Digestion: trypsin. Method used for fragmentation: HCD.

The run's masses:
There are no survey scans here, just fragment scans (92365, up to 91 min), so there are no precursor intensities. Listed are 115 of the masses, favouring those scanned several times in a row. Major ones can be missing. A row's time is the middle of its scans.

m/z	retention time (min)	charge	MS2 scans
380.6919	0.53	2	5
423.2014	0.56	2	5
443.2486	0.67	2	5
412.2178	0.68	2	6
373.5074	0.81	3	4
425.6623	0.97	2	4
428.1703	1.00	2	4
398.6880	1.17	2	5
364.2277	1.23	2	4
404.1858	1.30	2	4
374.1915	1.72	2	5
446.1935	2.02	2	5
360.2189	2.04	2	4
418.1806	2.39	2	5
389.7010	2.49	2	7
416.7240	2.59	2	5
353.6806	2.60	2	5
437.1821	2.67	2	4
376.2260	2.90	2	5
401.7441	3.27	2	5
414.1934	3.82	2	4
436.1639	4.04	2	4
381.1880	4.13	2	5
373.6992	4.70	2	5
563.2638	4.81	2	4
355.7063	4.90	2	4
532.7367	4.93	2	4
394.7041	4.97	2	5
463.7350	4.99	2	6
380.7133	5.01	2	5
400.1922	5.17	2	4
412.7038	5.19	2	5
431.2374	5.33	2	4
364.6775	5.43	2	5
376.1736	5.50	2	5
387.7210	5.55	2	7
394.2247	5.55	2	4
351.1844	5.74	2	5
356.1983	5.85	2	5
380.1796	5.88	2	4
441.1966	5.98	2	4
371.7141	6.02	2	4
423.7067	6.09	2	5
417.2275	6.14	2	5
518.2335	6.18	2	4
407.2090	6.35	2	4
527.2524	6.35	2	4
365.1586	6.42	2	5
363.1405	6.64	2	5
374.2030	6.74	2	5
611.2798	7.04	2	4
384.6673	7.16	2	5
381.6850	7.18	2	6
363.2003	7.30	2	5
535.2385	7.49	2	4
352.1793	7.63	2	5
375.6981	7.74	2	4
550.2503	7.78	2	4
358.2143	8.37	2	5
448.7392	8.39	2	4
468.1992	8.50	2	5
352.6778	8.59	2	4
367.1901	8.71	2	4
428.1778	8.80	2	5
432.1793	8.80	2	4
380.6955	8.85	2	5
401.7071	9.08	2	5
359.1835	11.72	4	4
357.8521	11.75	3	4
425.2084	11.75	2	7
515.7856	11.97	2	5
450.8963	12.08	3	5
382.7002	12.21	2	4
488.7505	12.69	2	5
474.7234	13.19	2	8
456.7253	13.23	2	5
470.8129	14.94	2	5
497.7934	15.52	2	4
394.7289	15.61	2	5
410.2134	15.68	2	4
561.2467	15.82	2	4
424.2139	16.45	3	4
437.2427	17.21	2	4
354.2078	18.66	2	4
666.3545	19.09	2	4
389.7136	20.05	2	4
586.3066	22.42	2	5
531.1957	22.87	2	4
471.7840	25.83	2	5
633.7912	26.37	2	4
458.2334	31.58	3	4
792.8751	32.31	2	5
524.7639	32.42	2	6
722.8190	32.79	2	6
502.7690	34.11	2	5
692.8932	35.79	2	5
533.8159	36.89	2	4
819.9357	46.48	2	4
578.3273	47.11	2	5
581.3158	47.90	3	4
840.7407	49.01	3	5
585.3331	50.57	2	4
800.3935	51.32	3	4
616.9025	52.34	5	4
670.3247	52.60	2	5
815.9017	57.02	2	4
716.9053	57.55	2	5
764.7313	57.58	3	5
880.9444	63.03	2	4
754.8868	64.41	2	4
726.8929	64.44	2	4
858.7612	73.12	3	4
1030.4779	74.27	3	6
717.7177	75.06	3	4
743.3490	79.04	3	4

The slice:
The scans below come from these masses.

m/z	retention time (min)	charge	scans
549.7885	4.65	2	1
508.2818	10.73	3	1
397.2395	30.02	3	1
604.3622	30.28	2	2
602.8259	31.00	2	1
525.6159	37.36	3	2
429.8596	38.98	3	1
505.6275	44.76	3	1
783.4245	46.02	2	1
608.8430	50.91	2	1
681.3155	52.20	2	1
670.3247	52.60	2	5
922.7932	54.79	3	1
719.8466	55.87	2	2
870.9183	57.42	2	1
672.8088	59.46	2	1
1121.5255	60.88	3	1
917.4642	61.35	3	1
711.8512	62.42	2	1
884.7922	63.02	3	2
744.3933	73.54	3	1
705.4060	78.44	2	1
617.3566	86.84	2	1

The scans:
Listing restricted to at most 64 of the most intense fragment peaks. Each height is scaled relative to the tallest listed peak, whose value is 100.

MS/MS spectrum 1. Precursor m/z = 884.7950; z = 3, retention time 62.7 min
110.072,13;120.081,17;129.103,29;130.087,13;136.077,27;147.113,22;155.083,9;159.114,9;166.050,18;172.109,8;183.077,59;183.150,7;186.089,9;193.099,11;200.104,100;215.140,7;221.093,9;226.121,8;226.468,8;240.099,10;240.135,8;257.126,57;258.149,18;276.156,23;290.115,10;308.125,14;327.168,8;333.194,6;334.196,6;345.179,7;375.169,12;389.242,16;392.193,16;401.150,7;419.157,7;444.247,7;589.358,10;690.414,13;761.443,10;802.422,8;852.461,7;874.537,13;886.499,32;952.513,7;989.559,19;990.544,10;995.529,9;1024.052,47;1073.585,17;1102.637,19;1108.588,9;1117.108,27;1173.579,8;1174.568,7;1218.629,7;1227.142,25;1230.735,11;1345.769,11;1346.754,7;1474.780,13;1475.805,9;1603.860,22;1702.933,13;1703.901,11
Fragment annotation:
147.113: y1
276.156: y2
389.242: y3
589.358: y5
690.414: y6
761.443: y7
874.537: y8
989.559: y9
1102.637: y10
1230.735: y11
1345.769: y12
1474.780: y13
1603.860: y14
802.422: y14^2
1702.933: y15
995.529: y18^2
1024.052: y19^2
1073.585: y20^2
1117.108: y21^2
1227.142: y23^2
200.104: b2
257.126: b3
129.103: y1-H2O
130.087: y1-NH3
258.149: y2-H2O
1108.588: y21-NH3^2
1218.629: y23-NH3^2
183.077: b2-NH3
240.099: b3-NH3
172.109: a2
186.089: int QG
193.099: int GY-CO
221.093: int GY
290.115: int GYS-H2O
308.125: int GYS
345.179: int GSSL
136.077: imm(Y)
Leading candidate: AQGYSVGSSLVEEDKLDLATSLIEK (0.99)

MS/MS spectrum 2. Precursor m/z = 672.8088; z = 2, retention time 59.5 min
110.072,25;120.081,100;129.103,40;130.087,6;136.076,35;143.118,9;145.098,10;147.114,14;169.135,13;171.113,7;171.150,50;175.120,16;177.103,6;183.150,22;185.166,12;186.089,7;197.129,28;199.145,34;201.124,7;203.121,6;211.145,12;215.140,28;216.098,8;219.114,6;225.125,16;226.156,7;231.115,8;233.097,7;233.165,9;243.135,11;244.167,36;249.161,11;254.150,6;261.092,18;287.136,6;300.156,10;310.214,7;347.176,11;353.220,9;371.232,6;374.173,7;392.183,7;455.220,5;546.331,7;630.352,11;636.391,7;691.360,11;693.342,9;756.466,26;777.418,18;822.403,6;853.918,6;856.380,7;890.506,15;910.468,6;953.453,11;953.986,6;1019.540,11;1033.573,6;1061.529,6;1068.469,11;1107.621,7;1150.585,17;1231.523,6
Fragment annotation:
175.120: y1
691.360: y7
822.403: y8
953.453: y9
1068.469: y10
1231.523: y11
392.183: b3
374.173: b3-H2O
249.161: a2
136.076: imm(Y)
Leading candidate: IYDMMSMALGGR (0.90)

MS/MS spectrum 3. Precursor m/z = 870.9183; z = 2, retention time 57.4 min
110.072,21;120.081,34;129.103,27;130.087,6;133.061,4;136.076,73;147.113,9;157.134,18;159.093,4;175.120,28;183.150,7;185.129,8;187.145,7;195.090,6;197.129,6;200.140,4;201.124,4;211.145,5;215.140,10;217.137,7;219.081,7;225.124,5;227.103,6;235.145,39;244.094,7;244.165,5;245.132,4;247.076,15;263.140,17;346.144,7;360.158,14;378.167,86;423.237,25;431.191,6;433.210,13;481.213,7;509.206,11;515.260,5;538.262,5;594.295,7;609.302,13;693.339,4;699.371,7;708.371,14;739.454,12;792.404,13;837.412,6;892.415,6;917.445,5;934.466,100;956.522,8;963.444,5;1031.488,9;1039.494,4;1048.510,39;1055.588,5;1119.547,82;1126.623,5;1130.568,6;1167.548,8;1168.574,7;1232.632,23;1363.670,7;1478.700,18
Fragment annotation:
175.120: y1
423.237: y3
538.262: y4
609.302: y5
708.371: y6
837.412: y7
934.466: y8
1048.510: y9
1119.547: y10
1232.632: y11
1363.670: y12
1478.700: y13
263.140: b2
378.167: b3
509.206: b4
917.445: y8-NH3
1031.488: y9-NH3
245.132: b2-H2O
360.158: b3-H2O
235.145: a2
481.213: a4
157.134: int IA-CO
185.129: int IA
219.081: int DM-CO
227.103: int PE
247.076: int DM
346.144: int VDM
120.081: imm(F)
136.076: imm(Y)
Leading candidate: YVDMIANPEVADTFR (0.99)

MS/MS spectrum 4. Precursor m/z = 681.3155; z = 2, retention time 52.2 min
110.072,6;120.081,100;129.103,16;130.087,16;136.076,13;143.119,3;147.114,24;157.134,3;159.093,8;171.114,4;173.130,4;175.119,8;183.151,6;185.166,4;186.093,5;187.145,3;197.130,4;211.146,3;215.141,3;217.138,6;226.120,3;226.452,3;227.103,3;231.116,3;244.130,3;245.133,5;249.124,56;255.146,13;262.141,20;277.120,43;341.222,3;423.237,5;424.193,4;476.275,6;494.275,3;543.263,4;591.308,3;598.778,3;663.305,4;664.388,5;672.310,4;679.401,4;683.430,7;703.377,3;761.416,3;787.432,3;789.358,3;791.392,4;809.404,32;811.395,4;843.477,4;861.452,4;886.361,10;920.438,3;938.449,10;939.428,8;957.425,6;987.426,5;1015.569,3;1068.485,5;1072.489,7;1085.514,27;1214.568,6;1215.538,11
Fragment annotation:
147.114: y1
262.141: y2
476.275: y4
591.308: y5
787.432: y7
938.449: y8
1085.514: y9
543.263: y9^2
1214.568: y10
277.120: b2
424.193: b3
886.361: b7
987.426: b8
1215.538: b10
129.103: y1-H2O
130.087: y1-NH3
244.130: y2-H2O
920.438: y8-H2O
1068.485: y9-NH3
598.778: y10-H2O^2
249.124: a2
672.310: p-H2O^2
187.145: int TI-CO
197.130: int PV
215.141: int TI
120.081: imm(F)
Leading candidate: FEFEPVDTIDK and a sodium ion in place of a proton (+21.982 Da), position not fixed by the fragments (0.90)

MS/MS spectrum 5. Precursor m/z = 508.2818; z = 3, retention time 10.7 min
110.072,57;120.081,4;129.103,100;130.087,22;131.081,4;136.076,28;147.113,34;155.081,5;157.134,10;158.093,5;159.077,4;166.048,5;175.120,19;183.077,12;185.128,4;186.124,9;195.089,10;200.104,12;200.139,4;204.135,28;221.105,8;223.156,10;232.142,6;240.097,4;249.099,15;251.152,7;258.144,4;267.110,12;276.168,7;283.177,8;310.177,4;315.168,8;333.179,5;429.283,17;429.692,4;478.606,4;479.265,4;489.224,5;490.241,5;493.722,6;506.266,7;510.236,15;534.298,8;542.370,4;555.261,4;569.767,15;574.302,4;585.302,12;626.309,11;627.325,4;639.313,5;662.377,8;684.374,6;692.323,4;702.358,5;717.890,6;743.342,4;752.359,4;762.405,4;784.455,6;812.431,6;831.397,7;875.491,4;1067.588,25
Fragment annotation:
147.113: y1
429.283: y4
542.370: y5
1067.588: y11
534.298: y11^2
662.377: y14^2
200.104: b2
129.103: y1-H2O
130.087: y1-NH3
717.890: y15-NH3^2
183.077: b2-NH3
240.097: b3-NH3
283.177: int KPG
Leading candidate: AQGAKPGEGGQLPGKK (0.90)

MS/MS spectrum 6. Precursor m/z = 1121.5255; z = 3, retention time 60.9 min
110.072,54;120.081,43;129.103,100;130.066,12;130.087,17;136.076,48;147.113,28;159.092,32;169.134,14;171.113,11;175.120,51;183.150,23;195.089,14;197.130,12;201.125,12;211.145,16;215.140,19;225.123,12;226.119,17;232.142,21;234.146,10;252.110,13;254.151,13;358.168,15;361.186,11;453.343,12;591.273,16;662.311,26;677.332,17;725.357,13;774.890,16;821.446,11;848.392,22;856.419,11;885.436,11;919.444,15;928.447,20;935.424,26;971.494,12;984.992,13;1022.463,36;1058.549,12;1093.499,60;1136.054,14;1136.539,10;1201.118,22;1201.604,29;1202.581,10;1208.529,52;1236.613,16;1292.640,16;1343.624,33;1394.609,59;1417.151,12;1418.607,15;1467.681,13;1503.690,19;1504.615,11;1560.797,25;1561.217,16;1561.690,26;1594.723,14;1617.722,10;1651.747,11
Fragment annotation:
175.120: y1
232.142: y2
361.186: y3
591.273: y5
662.311: y6
848.392: y7
935.424: y8
1022.463: y9
1093.499: y10
1208.529: y11
1394.609: y12
1594.723: y14
1651.747: y15
1343.624: y23^2
1417.151: y24^2
1467.681: y25^2
1617.722: y28^2
358.168: b3
677.332: b6
1058.549: b9
725.357: b12^2
774.890: b13^2
856.419: b14^2
928.447: b16^2
984.992: b17^2
226.119: b2-NH3
919.444: b16-H2O^2
201.125: int SI
120.081: imm(F)
136.076: imm(Y)
159.092: imm(W)
Leading candidate: KNDATFPQRPMYVYGSIWDASSWATEEGR (0.99)

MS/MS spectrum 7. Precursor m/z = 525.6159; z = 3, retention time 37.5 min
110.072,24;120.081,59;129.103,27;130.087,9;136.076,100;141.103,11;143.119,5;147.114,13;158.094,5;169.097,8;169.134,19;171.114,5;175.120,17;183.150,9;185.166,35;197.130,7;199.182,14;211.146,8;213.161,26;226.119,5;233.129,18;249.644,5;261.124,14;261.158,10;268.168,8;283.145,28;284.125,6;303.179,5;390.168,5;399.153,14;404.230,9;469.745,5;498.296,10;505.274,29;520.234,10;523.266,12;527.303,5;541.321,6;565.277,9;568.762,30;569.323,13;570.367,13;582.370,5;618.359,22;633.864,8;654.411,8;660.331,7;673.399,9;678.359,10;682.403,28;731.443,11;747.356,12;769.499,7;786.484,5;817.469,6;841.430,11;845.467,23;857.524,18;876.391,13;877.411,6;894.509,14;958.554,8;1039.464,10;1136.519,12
Fragment annotation:
175.120: y1
303.179: y3
523.266: y5
660.331: y6
747.356: y7
876.391: y8
1039.464: y9
520.234: y9^2
1136.519: y10
568.762: y10^2
213.161: b2
158.094: y1-NH3
185.166: a2
390.168: int PYE
110.072: imm(H)
136.076: imm(Y)
Leading candidate: LVILPYESHGYGAR (0.99)
Looks chimeric with: RVNQAIYLLTTGAR [z=3] - y4 404.230, y5 505.274, y6 618.359, b6 682.403, y7 731.443, b7 845.467, y8 894.509, b8 958.554

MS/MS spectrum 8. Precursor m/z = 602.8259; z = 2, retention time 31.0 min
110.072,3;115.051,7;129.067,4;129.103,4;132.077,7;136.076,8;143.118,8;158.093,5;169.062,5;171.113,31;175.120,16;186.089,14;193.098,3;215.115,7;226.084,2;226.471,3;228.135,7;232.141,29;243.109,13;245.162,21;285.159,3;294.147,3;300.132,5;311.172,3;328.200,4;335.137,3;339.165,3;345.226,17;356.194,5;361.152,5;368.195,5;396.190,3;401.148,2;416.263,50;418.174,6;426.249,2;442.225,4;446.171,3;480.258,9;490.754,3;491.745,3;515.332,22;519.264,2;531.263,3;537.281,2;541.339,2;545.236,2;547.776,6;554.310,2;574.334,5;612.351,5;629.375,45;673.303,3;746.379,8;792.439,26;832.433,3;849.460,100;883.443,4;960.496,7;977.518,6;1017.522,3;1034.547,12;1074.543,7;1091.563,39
Fragment annotation:
175.120: y1
232.141: y2
345.226: y3
416.263: y4
515.332: y5
629.375: y6
792.439: y7
849.460: y8
977.518: y9
1034.547: y10
1091.563: y11
171.113: b2
228.135: b3
356.194: b4
158.093: y1-NH3
215.115: y2-NH3
328.200: y3-NH3
612.351: y6-NH3
832.433: y8-NH3
960.496: y9-NH3
1017.522: y10-NH3
1074.543: y11-NH3
339.165: b4-NH3
396.190: b5-NH3
673.303: b7-NH3
143.118: a2
115.051: int GG
186.089: int GQ
243.109: int GGQ
285.159: int NVA
300.132: int GGQG
335.137: int GYN
136.076: imm(Y)
Leading candidate: LGGQGYNVALGR (0.99)

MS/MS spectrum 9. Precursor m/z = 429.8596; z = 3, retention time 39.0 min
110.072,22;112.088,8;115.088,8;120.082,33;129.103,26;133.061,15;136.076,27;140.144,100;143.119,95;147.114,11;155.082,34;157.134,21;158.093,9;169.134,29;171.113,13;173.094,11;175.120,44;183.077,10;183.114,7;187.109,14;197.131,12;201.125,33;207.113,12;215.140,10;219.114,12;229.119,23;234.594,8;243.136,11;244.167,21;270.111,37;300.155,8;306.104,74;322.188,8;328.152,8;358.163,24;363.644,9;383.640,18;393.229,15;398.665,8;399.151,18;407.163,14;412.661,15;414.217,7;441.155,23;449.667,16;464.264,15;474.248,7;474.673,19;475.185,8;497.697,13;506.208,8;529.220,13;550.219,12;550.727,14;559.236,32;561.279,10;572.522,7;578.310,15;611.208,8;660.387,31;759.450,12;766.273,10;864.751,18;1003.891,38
Fragment annotation:
175.120: y1
322.188: y2
393.229: y3
464.264: y4
578.310: y5
559.236: y10^2
171.113: b2
611.208: b6
158.093: y1-NH3
561.279: y5-NH3
407.163: y7-NH3^2
550.727: y10-NH3^2
143.119: a2
112.088: imm(R-NH3)
120.082: imm(F)
Leading candidate: GISAEDVNAAFR + a calcium ion in place of two protons (+37.947 Da) (site open) (0.45) / GLSAEDVNAAFR and a calcium ion in place of two protons (+37.947 Da), position not fixed by the fragments (0.45)

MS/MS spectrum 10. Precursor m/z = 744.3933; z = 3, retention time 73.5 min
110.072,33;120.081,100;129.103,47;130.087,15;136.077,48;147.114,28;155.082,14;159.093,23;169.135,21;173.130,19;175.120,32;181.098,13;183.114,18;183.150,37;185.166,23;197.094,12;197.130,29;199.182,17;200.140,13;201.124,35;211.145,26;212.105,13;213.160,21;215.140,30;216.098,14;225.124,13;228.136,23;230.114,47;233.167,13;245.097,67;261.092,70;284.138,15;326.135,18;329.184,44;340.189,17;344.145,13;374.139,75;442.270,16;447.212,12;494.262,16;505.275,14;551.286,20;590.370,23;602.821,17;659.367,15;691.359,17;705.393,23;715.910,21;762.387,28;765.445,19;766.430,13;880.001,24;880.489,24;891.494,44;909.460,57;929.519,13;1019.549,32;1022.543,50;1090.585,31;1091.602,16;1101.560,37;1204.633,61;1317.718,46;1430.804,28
Fragment annotation:
147.114: y1
590.370: y5
705.393: y6
891.494: y8
1019.549: y9
1090.585: y10
1204.633: y11
602.821: y11^2
1317.718: y12
659.367: y12^2
1430.804: y13
715.910: y13^2
765.445: y14^2
880.001: y16^2
929.519: y17^2
245.097: b2
374.139: b3
129.103: y1-H2O
130.087: y1-NH3
329.184: int VTQ
442.270: int TQVL
Leading candidate: (ac)-AMEVTQVLLNAQSVDSTVRK (0.99)

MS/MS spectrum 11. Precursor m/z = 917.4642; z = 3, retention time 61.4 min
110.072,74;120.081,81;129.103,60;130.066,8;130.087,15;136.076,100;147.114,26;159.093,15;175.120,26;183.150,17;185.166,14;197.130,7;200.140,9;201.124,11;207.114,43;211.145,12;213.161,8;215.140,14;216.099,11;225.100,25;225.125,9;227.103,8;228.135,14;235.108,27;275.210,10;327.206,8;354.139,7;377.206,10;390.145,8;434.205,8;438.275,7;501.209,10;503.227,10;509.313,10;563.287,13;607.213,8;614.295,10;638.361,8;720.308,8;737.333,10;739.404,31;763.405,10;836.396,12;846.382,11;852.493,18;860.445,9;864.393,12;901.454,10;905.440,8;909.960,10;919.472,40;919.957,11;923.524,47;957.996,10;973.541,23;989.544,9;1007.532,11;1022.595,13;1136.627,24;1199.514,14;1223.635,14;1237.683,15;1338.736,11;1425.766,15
Fragment annotation:
147.114: y1
275.210: y2
438.275: y3
509.313: y4
638.361: y5
739.404: y6
852.493: y7
923.524: y8
1022.595: y9
1136.627: y10
1237.683: y11
1338.736: y12
1425.766: y13
901.454: y17^2
957.996: y18^2
1007.532: y19^2
235.108: b2
737.333: b7
836.396: b8
129.103: y1-H2O
130.087: y1-NH3
607.213: b6-NH3
720.308: b7-NH3
207.114: a2
185.166: int LV-CO
197.130: int LT-H2O
200.140: int NL-CO
213.161: int LV
215.140: int LT
216.099: int TN
228.135: int NL
327.206: int NLV
390.145: int SGMN
120.081: imm(F)
136.076: imm(Y)
Leading candidate: YASGMNLVLDGGFSTTNVALTEAYKK (0.99)

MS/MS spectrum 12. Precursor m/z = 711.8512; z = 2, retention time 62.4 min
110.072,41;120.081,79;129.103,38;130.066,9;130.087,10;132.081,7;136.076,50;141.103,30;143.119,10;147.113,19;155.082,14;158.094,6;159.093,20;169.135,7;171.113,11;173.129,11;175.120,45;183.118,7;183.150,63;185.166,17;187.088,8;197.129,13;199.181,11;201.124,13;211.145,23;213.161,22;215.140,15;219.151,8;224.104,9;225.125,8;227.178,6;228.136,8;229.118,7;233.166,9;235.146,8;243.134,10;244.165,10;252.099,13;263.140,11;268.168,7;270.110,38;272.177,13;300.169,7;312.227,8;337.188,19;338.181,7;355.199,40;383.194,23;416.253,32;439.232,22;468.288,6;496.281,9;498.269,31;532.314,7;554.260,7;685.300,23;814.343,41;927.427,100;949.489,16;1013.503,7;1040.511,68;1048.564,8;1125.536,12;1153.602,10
Fragment annotation:
175.120: y1
338.181: y2
439.232: y3
554.260: y4
685.300: y5
814.343: y6
927.427: y7
1040.511: y8
1153.602: y9
270.110: b3
383.194: b4
496.281: b5
158.094: y1-NH3
252.099: b3-H2O
355.199: a4
268.168: int GPI
136.076: imm(Y)
Leading candidate: N(deam)GPIILEMDTYR (0.98)

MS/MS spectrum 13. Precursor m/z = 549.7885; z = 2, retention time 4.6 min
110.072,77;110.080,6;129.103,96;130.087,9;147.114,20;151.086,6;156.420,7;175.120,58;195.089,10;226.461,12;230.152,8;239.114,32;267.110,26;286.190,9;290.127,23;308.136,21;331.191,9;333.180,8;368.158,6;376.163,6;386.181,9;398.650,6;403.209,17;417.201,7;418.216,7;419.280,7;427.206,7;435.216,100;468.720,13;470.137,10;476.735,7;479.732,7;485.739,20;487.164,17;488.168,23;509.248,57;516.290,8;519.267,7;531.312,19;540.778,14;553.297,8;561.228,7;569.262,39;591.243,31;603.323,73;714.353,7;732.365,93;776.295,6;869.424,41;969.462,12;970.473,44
Fragment annotation:
175.120: y1
403.209: y3
516.290: y4
603.323: y5
732.365: y6
869.424: y7
435.216: y7^2
970.473: y8
485.739: y8^2
230.152: b2
386.181: y3-NH3
714.353: y6-H2O
476.735: y8-H2O^2
540.778: p-H2O^2
239.114: int TH
267.110: int HE
368.158: int THE
110.072: imm(H)
Leading candidate: KTHESINNR (0.98)

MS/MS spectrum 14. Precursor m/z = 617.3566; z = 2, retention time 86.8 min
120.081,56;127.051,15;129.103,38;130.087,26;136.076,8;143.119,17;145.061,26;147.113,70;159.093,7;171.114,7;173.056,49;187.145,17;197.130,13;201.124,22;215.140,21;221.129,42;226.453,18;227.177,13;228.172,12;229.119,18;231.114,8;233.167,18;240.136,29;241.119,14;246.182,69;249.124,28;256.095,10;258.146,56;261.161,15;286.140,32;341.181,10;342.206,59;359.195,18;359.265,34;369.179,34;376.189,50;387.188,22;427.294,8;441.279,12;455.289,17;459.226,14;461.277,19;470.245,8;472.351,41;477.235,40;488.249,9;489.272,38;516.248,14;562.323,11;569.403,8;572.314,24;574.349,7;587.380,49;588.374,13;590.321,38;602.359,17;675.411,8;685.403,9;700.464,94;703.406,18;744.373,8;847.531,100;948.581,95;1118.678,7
Fragment annotation:
147.113: y1
246.182: y2
359.265: y3
472.351: y4
587.380: y5
700.464: y6
847.531: y7
948.581: y8
1118.678: y10
173.056: b2
286.140: b3
387.188: b4
129.103: y1-H2O
130.087: y1-NH3
228.172: y2-H2O
369.179: b4-H2O
516.248: b5-H2O
145.061: a2
258.146: a3
359.195: a4
143.119: int GL-CO
171.114: int GL
187.145: int LT-CO
197.130: int LT-H2O
201.124: int LD-CO
215.140: int LT
221.129: int TF-CO
227.177: int LI
229.119: int LD
231.114: int TF-H2O
233.167: int FL-CO
249.124: int TF
261.161: int FL
342.206: int LDL
376.189: int FLD
455.289: int LDLI
477.235: int TFLD
489.272: int FLDL
120.081: imm(F)
Leading candidate: N(deam)GLTFLDLIVK (0.99)

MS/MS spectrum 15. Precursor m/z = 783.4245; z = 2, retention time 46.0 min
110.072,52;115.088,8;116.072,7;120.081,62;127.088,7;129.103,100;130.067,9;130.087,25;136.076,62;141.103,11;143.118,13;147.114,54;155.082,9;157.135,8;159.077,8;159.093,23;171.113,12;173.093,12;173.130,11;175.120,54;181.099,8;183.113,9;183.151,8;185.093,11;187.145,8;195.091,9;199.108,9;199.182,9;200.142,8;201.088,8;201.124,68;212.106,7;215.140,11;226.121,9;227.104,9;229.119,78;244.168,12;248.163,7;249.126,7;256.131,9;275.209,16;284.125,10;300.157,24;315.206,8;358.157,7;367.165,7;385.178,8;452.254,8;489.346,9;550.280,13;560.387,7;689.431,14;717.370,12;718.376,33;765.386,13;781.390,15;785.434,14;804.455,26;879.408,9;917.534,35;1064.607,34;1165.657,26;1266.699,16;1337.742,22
Fragment annotation:
147.114: y1
275.209: y2
489.346: y4
560.387: y5
689.431: y6
804.455: y7
917.534: y8
1064.607: y9
1165.657: y10
1266.699: y11
1337.742: y12
229.119: b2
300.157: b3
129.103: y1-H2O
130.087: y1-NH3
201.124: a2
155.082: int AT-H2O
173.093: int AT
187.145: int TI-CO
201.088: int EA
215.140: int TI
249.126: int TF
120.081: imm(F)
Leading candidate: VEATTFLDEATIKK (0.99)

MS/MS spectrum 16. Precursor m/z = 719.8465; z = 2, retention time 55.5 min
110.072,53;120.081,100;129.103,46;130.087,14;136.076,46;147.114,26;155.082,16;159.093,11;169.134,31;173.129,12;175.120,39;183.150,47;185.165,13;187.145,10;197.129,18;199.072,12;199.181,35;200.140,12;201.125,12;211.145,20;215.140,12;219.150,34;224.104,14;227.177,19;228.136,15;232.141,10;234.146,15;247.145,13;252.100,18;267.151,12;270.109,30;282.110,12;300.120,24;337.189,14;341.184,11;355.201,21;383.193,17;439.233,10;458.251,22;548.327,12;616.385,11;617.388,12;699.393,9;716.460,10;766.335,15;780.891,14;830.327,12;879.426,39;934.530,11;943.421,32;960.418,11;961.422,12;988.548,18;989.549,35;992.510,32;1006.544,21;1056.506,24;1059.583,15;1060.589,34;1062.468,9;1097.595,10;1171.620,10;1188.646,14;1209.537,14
Compared with scan 12, the neutral mass is about 15.99 Da heavier. The peaks in common include that scan's b3, b4, y1 and y3. Shifted by that mass: that scan's y7 to 943.421, y8 to 1056.506.
Fragment annotation:
175.120: y1
439.233: y3
943.421: y7
1056.506: y8
270.109: b3
383.193: b4
766.335: y6-CH4SO
879.426: y7-CH4SO
992.510: y8-CH4SO
252.100: b3-H2O
355.201: a4
136.076: imm(Y)
Leading candidate: N(deam)GPIILEM(ox)DTYR (0.98)

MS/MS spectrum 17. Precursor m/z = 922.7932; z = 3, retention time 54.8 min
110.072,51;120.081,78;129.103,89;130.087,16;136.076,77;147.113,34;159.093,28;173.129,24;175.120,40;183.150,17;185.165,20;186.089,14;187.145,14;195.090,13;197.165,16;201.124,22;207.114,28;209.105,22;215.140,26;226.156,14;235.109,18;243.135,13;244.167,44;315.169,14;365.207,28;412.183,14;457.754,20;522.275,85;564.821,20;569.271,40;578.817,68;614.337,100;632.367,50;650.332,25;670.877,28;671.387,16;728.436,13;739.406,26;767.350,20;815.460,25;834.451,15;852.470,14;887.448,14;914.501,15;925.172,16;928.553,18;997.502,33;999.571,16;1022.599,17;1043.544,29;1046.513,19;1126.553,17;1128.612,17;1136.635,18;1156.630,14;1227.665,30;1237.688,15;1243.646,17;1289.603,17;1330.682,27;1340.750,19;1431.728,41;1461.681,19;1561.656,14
Compared with scan 11, the neutral mass is about 15.99 Da heavier. Recurring here: scan 11's b2, y1, y6, y9, y10 and y11.
Fragment annotation:
147.113: y1
739.406: y6
852.470: y7
1022.599: y9
1136.635: y10
1237.688: y11
235.109: b2
129.103: y1-H2O
130.087: y1-NH3
207.114: a2
120.081: imm(F)
136.076: imm(Y)
Leading candidate: YASGM(ox)NLVLDGGFSTTNVALTEAYKK (0.90)

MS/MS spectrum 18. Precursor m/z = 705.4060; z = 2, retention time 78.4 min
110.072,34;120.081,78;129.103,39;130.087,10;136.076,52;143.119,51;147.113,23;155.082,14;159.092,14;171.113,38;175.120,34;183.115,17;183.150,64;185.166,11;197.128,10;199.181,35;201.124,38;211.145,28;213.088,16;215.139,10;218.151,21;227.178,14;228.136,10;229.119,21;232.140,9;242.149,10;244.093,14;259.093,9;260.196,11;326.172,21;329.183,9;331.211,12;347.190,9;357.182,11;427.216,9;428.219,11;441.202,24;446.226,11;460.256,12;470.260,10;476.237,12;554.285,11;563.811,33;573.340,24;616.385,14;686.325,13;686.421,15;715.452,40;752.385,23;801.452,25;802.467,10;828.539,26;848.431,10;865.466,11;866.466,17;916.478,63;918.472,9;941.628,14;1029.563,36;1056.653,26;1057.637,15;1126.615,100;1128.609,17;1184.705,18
Fragment annotation:
175.120: y1
232.140: y2
331.211: y3
460.256: y4
573.340: y5
686.421: y6
801.452: y7
916.478: y8
1029.563: y9
1126.615: y10
563.811: y10^2
171.113: b2
143.119: a2
326.172: int PLD
441.202: int PLDD
554.285: int PLDDI
Leading candidate: GLLPLDDILEVGR (0.98)
Looks chimeric with: LLQDLIVQSLLR [z=2] - b2 227.178, b4 470.260, y5 616.385, y6 715.452, y7 828.539, y9 1056.653, y10 1184.705

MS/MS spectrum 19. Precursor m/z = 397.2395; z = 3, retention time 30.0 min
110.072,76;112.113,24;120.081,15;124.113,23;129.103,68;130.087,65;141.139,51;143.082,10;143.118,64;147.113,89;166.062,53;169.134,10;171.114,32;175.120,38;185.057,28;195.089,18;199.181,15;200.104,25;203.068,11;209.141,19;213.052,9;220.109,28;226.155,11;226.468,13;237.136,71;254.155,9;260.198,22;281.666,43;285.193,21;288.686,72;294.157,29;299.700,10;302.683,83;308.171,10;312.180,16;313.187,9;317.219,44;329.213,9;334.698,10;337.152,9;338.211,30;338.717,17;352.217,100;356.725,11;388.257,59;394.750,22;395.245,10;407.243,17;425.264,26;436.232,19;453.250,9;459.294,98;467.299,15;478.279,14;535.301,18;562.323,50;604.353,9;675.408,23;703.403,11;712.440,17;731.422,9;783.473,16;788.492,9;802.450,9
Fragment annotation:
147.113: y1
260.198: y2
317.219: y3
388.257: y4
459.294: y5
712.440: y8
356.725: y8^2
783.473: y9
237.136: b2
294.157: b3
407.243: b4
478.279: b5
535.301: b6
731.422: b8
129.103: y1-H2O
130.087: y1-NH3
209.141: a2
200.104: int AAG
308.171: int HGL
313.187: int LAAG
110.072: imm(H)
Leading candidate: VHGLAGT(-h2o)LAAGLK (0.90)

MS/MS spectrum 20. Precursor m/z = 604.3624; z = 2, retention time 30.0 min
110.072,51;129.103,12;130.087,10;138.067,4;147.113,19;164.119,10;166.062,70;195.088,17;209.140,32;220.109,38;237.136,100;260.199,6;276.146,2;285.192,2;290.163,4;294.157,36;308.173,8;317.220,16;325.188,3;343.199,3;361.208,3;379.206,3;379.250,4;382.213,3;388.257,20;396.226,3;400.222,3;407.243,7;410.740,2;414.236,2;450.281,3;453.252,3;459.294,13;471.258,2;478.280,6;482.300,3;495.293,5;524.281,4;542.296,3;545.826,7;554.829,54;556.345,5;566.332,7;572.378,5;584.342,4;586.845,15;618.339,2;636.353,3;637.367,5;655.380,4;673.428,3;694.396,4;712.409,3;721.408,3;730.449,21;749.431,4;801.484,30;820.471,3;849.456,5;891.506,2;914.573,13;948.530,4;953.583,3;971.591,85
Compared with scan 19, this peptide measures about 18.01 Da heavier. The peaks in common include scan 19's b3, b4, b5, y1, y2, y3, y4 and y5. Shifted by that mass: that scan's b8 to 749.431, y8 to 730.449, y9 to 801.484.
Fragment annotation:
147.113: y1
260.199: y2
317.220: y3
388.257: y4
459.294: y5
572.378: y6
673.428: y7
730.449: y8
801.484: y9
914.573: y10
971.591: y11
554.829: y12^2
237.136: b2
294.157: b3
407.243: b4
478.280: b5
636.353: b7
749.431: b8
820.471: b9
410.740: b9^2
891.506: b10
948.530: b11
129.103: y1-H2O
130.087: y1-NH3
953.583: y11-H2O
545.826: y12-H2O^2
276.146: b3-H2O
618.339: b7-H2O
209.140: a2
450.281: a5
195.088: int HG
308.173: int HGL
343.199: int LAGT
110.072: imm(H)
Leading candidate: VHGLAGTLAAGLK (0.99)

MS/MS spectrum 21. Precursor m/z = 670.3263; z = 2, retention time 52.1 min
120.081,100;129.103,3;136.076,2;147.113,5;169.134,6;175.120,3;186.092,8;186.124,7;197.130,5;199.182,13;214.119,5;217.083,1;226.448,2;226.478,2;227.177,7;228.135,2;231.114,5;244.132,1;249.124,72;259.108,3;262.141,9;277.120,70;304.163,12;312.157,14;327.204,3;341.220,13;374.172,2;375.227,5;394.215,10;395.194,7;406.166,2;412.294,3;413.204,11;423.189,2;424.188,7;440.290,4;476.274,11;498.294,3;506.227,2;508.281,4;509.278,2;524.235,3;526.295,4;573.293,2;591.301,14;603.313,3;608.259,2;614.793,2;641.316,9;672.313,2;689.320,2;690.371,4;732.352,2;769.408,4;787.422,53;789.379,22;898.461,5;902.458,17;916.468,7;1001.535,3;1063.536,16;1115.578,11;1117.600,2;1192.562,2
Relative to scan 4, the neutral mass is about 21.98 Da lighter. Shared peaks include scan 4's b2, b3, y1, y2, y4, y5 and y7. Shifted by that mass: scan 4's y8 to 916.468, y9 to 1063.536.
Fragment annotation:
147.113: y1
262.141: y2
375.227: y3
476.274: y4
591.301: y5
690.371: y6
787.422: y7
394.215: y7^2
916.468: y8
1063.536: y9
277.120: b2
424.188: b3
129.103: y1-H2O
244.132: y2-H2O
573.293: y5-H2O
769.408: y7-H2O
898.461: y8-H2O
259.108: b2-H2O
249.124: a2
169.134: int PV-CO
197.130: int PV
217.083: int DT
312.157: int PVD
374.172: int FEP
406.166: int EFE
413.204: int PVDT
641.316: int PVDTID
120.081: imm(F)
Leading candidate: FEFEPVDTIDK (0.99)

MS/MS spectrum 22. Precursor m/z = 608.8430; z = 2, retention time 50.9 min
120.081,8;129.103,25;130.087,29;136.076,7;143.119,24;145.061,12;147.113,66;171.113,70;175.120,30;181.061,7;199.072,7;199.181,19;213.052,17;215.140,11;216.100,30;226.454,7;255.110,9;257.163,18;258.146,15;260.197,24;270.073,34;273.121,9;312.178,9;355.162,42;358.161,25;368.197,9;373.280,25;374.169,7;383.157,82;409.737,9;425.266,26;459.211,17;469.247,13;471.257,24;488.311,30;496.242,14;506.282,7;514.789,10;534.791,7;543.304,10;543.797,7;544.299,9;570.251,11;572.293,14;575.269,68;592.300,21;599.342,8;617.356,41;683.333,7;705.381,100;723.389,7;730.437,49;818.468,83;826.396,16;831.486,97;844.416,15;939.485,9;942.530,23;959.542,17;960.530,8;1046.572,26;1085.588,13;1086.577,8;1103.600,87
Fragment annotation:
147.113: y1
260.197: y2
373.280: y3
488.311: y4
617.356: y5
730.437: y6
831.486: y7
1046.572: y9
1103.600: y10
171.113: b2
844.416: b8
129.103: y1-H2O
130.087: y1-NH3
599.342: y5-H2O
514.789: y9-H2O^2
1085.588: y10-H2O
1086.577: y10-NH3
543.304: y10-H2O^2
543.797: y10-NH3^2
368.197: b4-H2O
469.247: b5-H2O
826.396: b8-H2O
939.485: b9-H2O
143.119: a2
257.163: a3
215.140: int TL
216.100: int NT
255.110: int GNT-H2O
273.121: int GNT
358.161: int LED
374.169: int GNTT
459.211: int TLED
544.299: y10-NH3^2 M+1
Leading candidate: IGNTTLEDLLK (0.50) / INGTTLEDLLK (0.25) / something else (0.25)

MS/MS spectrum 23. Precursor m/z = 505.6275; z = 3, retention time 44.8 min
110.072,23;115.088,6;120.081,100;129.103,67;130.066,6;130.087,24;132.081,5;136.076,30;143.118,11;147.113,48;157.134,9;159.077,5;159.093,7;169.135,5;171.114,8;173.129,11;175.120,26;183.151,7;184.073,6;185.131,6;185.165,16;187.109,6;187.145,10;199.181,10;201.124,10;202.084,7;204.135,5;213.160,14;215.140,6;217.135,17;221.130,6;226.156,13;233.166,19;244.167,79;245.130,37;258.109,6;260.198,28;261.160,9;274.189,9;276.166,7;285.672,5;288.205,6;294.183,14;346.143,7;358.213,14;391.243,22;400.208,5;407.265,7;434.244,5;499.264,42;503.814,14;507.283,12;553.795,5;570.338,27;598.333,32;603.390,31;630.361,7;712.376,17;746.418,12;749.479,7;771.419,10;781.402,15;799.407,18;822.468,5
Fragment annotation:
147.113: y1
244.167: y2
603.390: y5
499.264: b5
598.333: b6
712.376: b7
799.407: b8
400.208: b8^2
129.103: y1-H2O
130.087: y1-NH3
226.156: y2-H2O
781.402: b8-H2O
570.338: a6
771.419: a8
358.213: int LFP
120.081: imm(F)
Leading candidate: ARDVGVNSIVLFPK (0.99)

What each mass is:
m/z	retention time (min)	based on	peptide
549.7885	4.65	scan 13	KTHESINNR
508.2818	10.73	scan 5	AQGAKPGEGGQLPGKK
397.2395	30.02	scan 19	VHGLAGT(-h2o)LAAGLK
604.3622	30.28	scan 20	VHGLAGTLAAGLK
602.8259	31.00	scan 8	LGGQGYNVALGR
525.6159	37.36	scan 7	LVILPYESHGYGAR
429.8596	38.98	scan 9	GISAEDVNAAFR + a calcium ion in place of two protons (+37.947 Da) (site open) (I or L uncertain)
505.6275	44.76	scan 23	ARDVGVNSIVLFPK
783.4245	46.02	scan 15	VEATTFLDEATIKK
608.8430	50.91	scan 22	IGNTTLEDLLK (only a guess)
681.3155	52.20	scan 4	FEFEPVDTIDK and a sodium ion in place of a proton (+21.982 Da), position not fixed by the fragments
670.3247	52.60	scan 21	FEFEPVDTIDK
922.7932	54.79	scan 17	YASGM(ox)NLVLDGGFSTTNVALTEAYKK
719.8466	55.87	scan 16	N(deam)GPIILEM(ox)DTYR
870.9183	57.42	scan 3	YVDMIANPEVADTFR
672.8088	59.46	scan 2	IYDMMSMALGGR
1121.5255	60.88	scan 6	KNDATFPQRPMYVYGSIWDASSWATEEGR
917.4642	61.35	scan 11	YASGMNLVLDGGFSTTNVALTEAYKK
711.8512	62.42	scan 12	N(deam)GPIILEMDTYR
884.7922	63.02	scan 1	AQGYSVGSSLVEEDKLDLATSLIEK
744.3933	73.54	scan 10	(ac)-AMEVTQVLLNAQSVDSTVRK
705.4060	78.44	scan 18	GLLPLDDILEVGR
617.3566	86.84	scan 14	N(deam)GLTFLDLIVK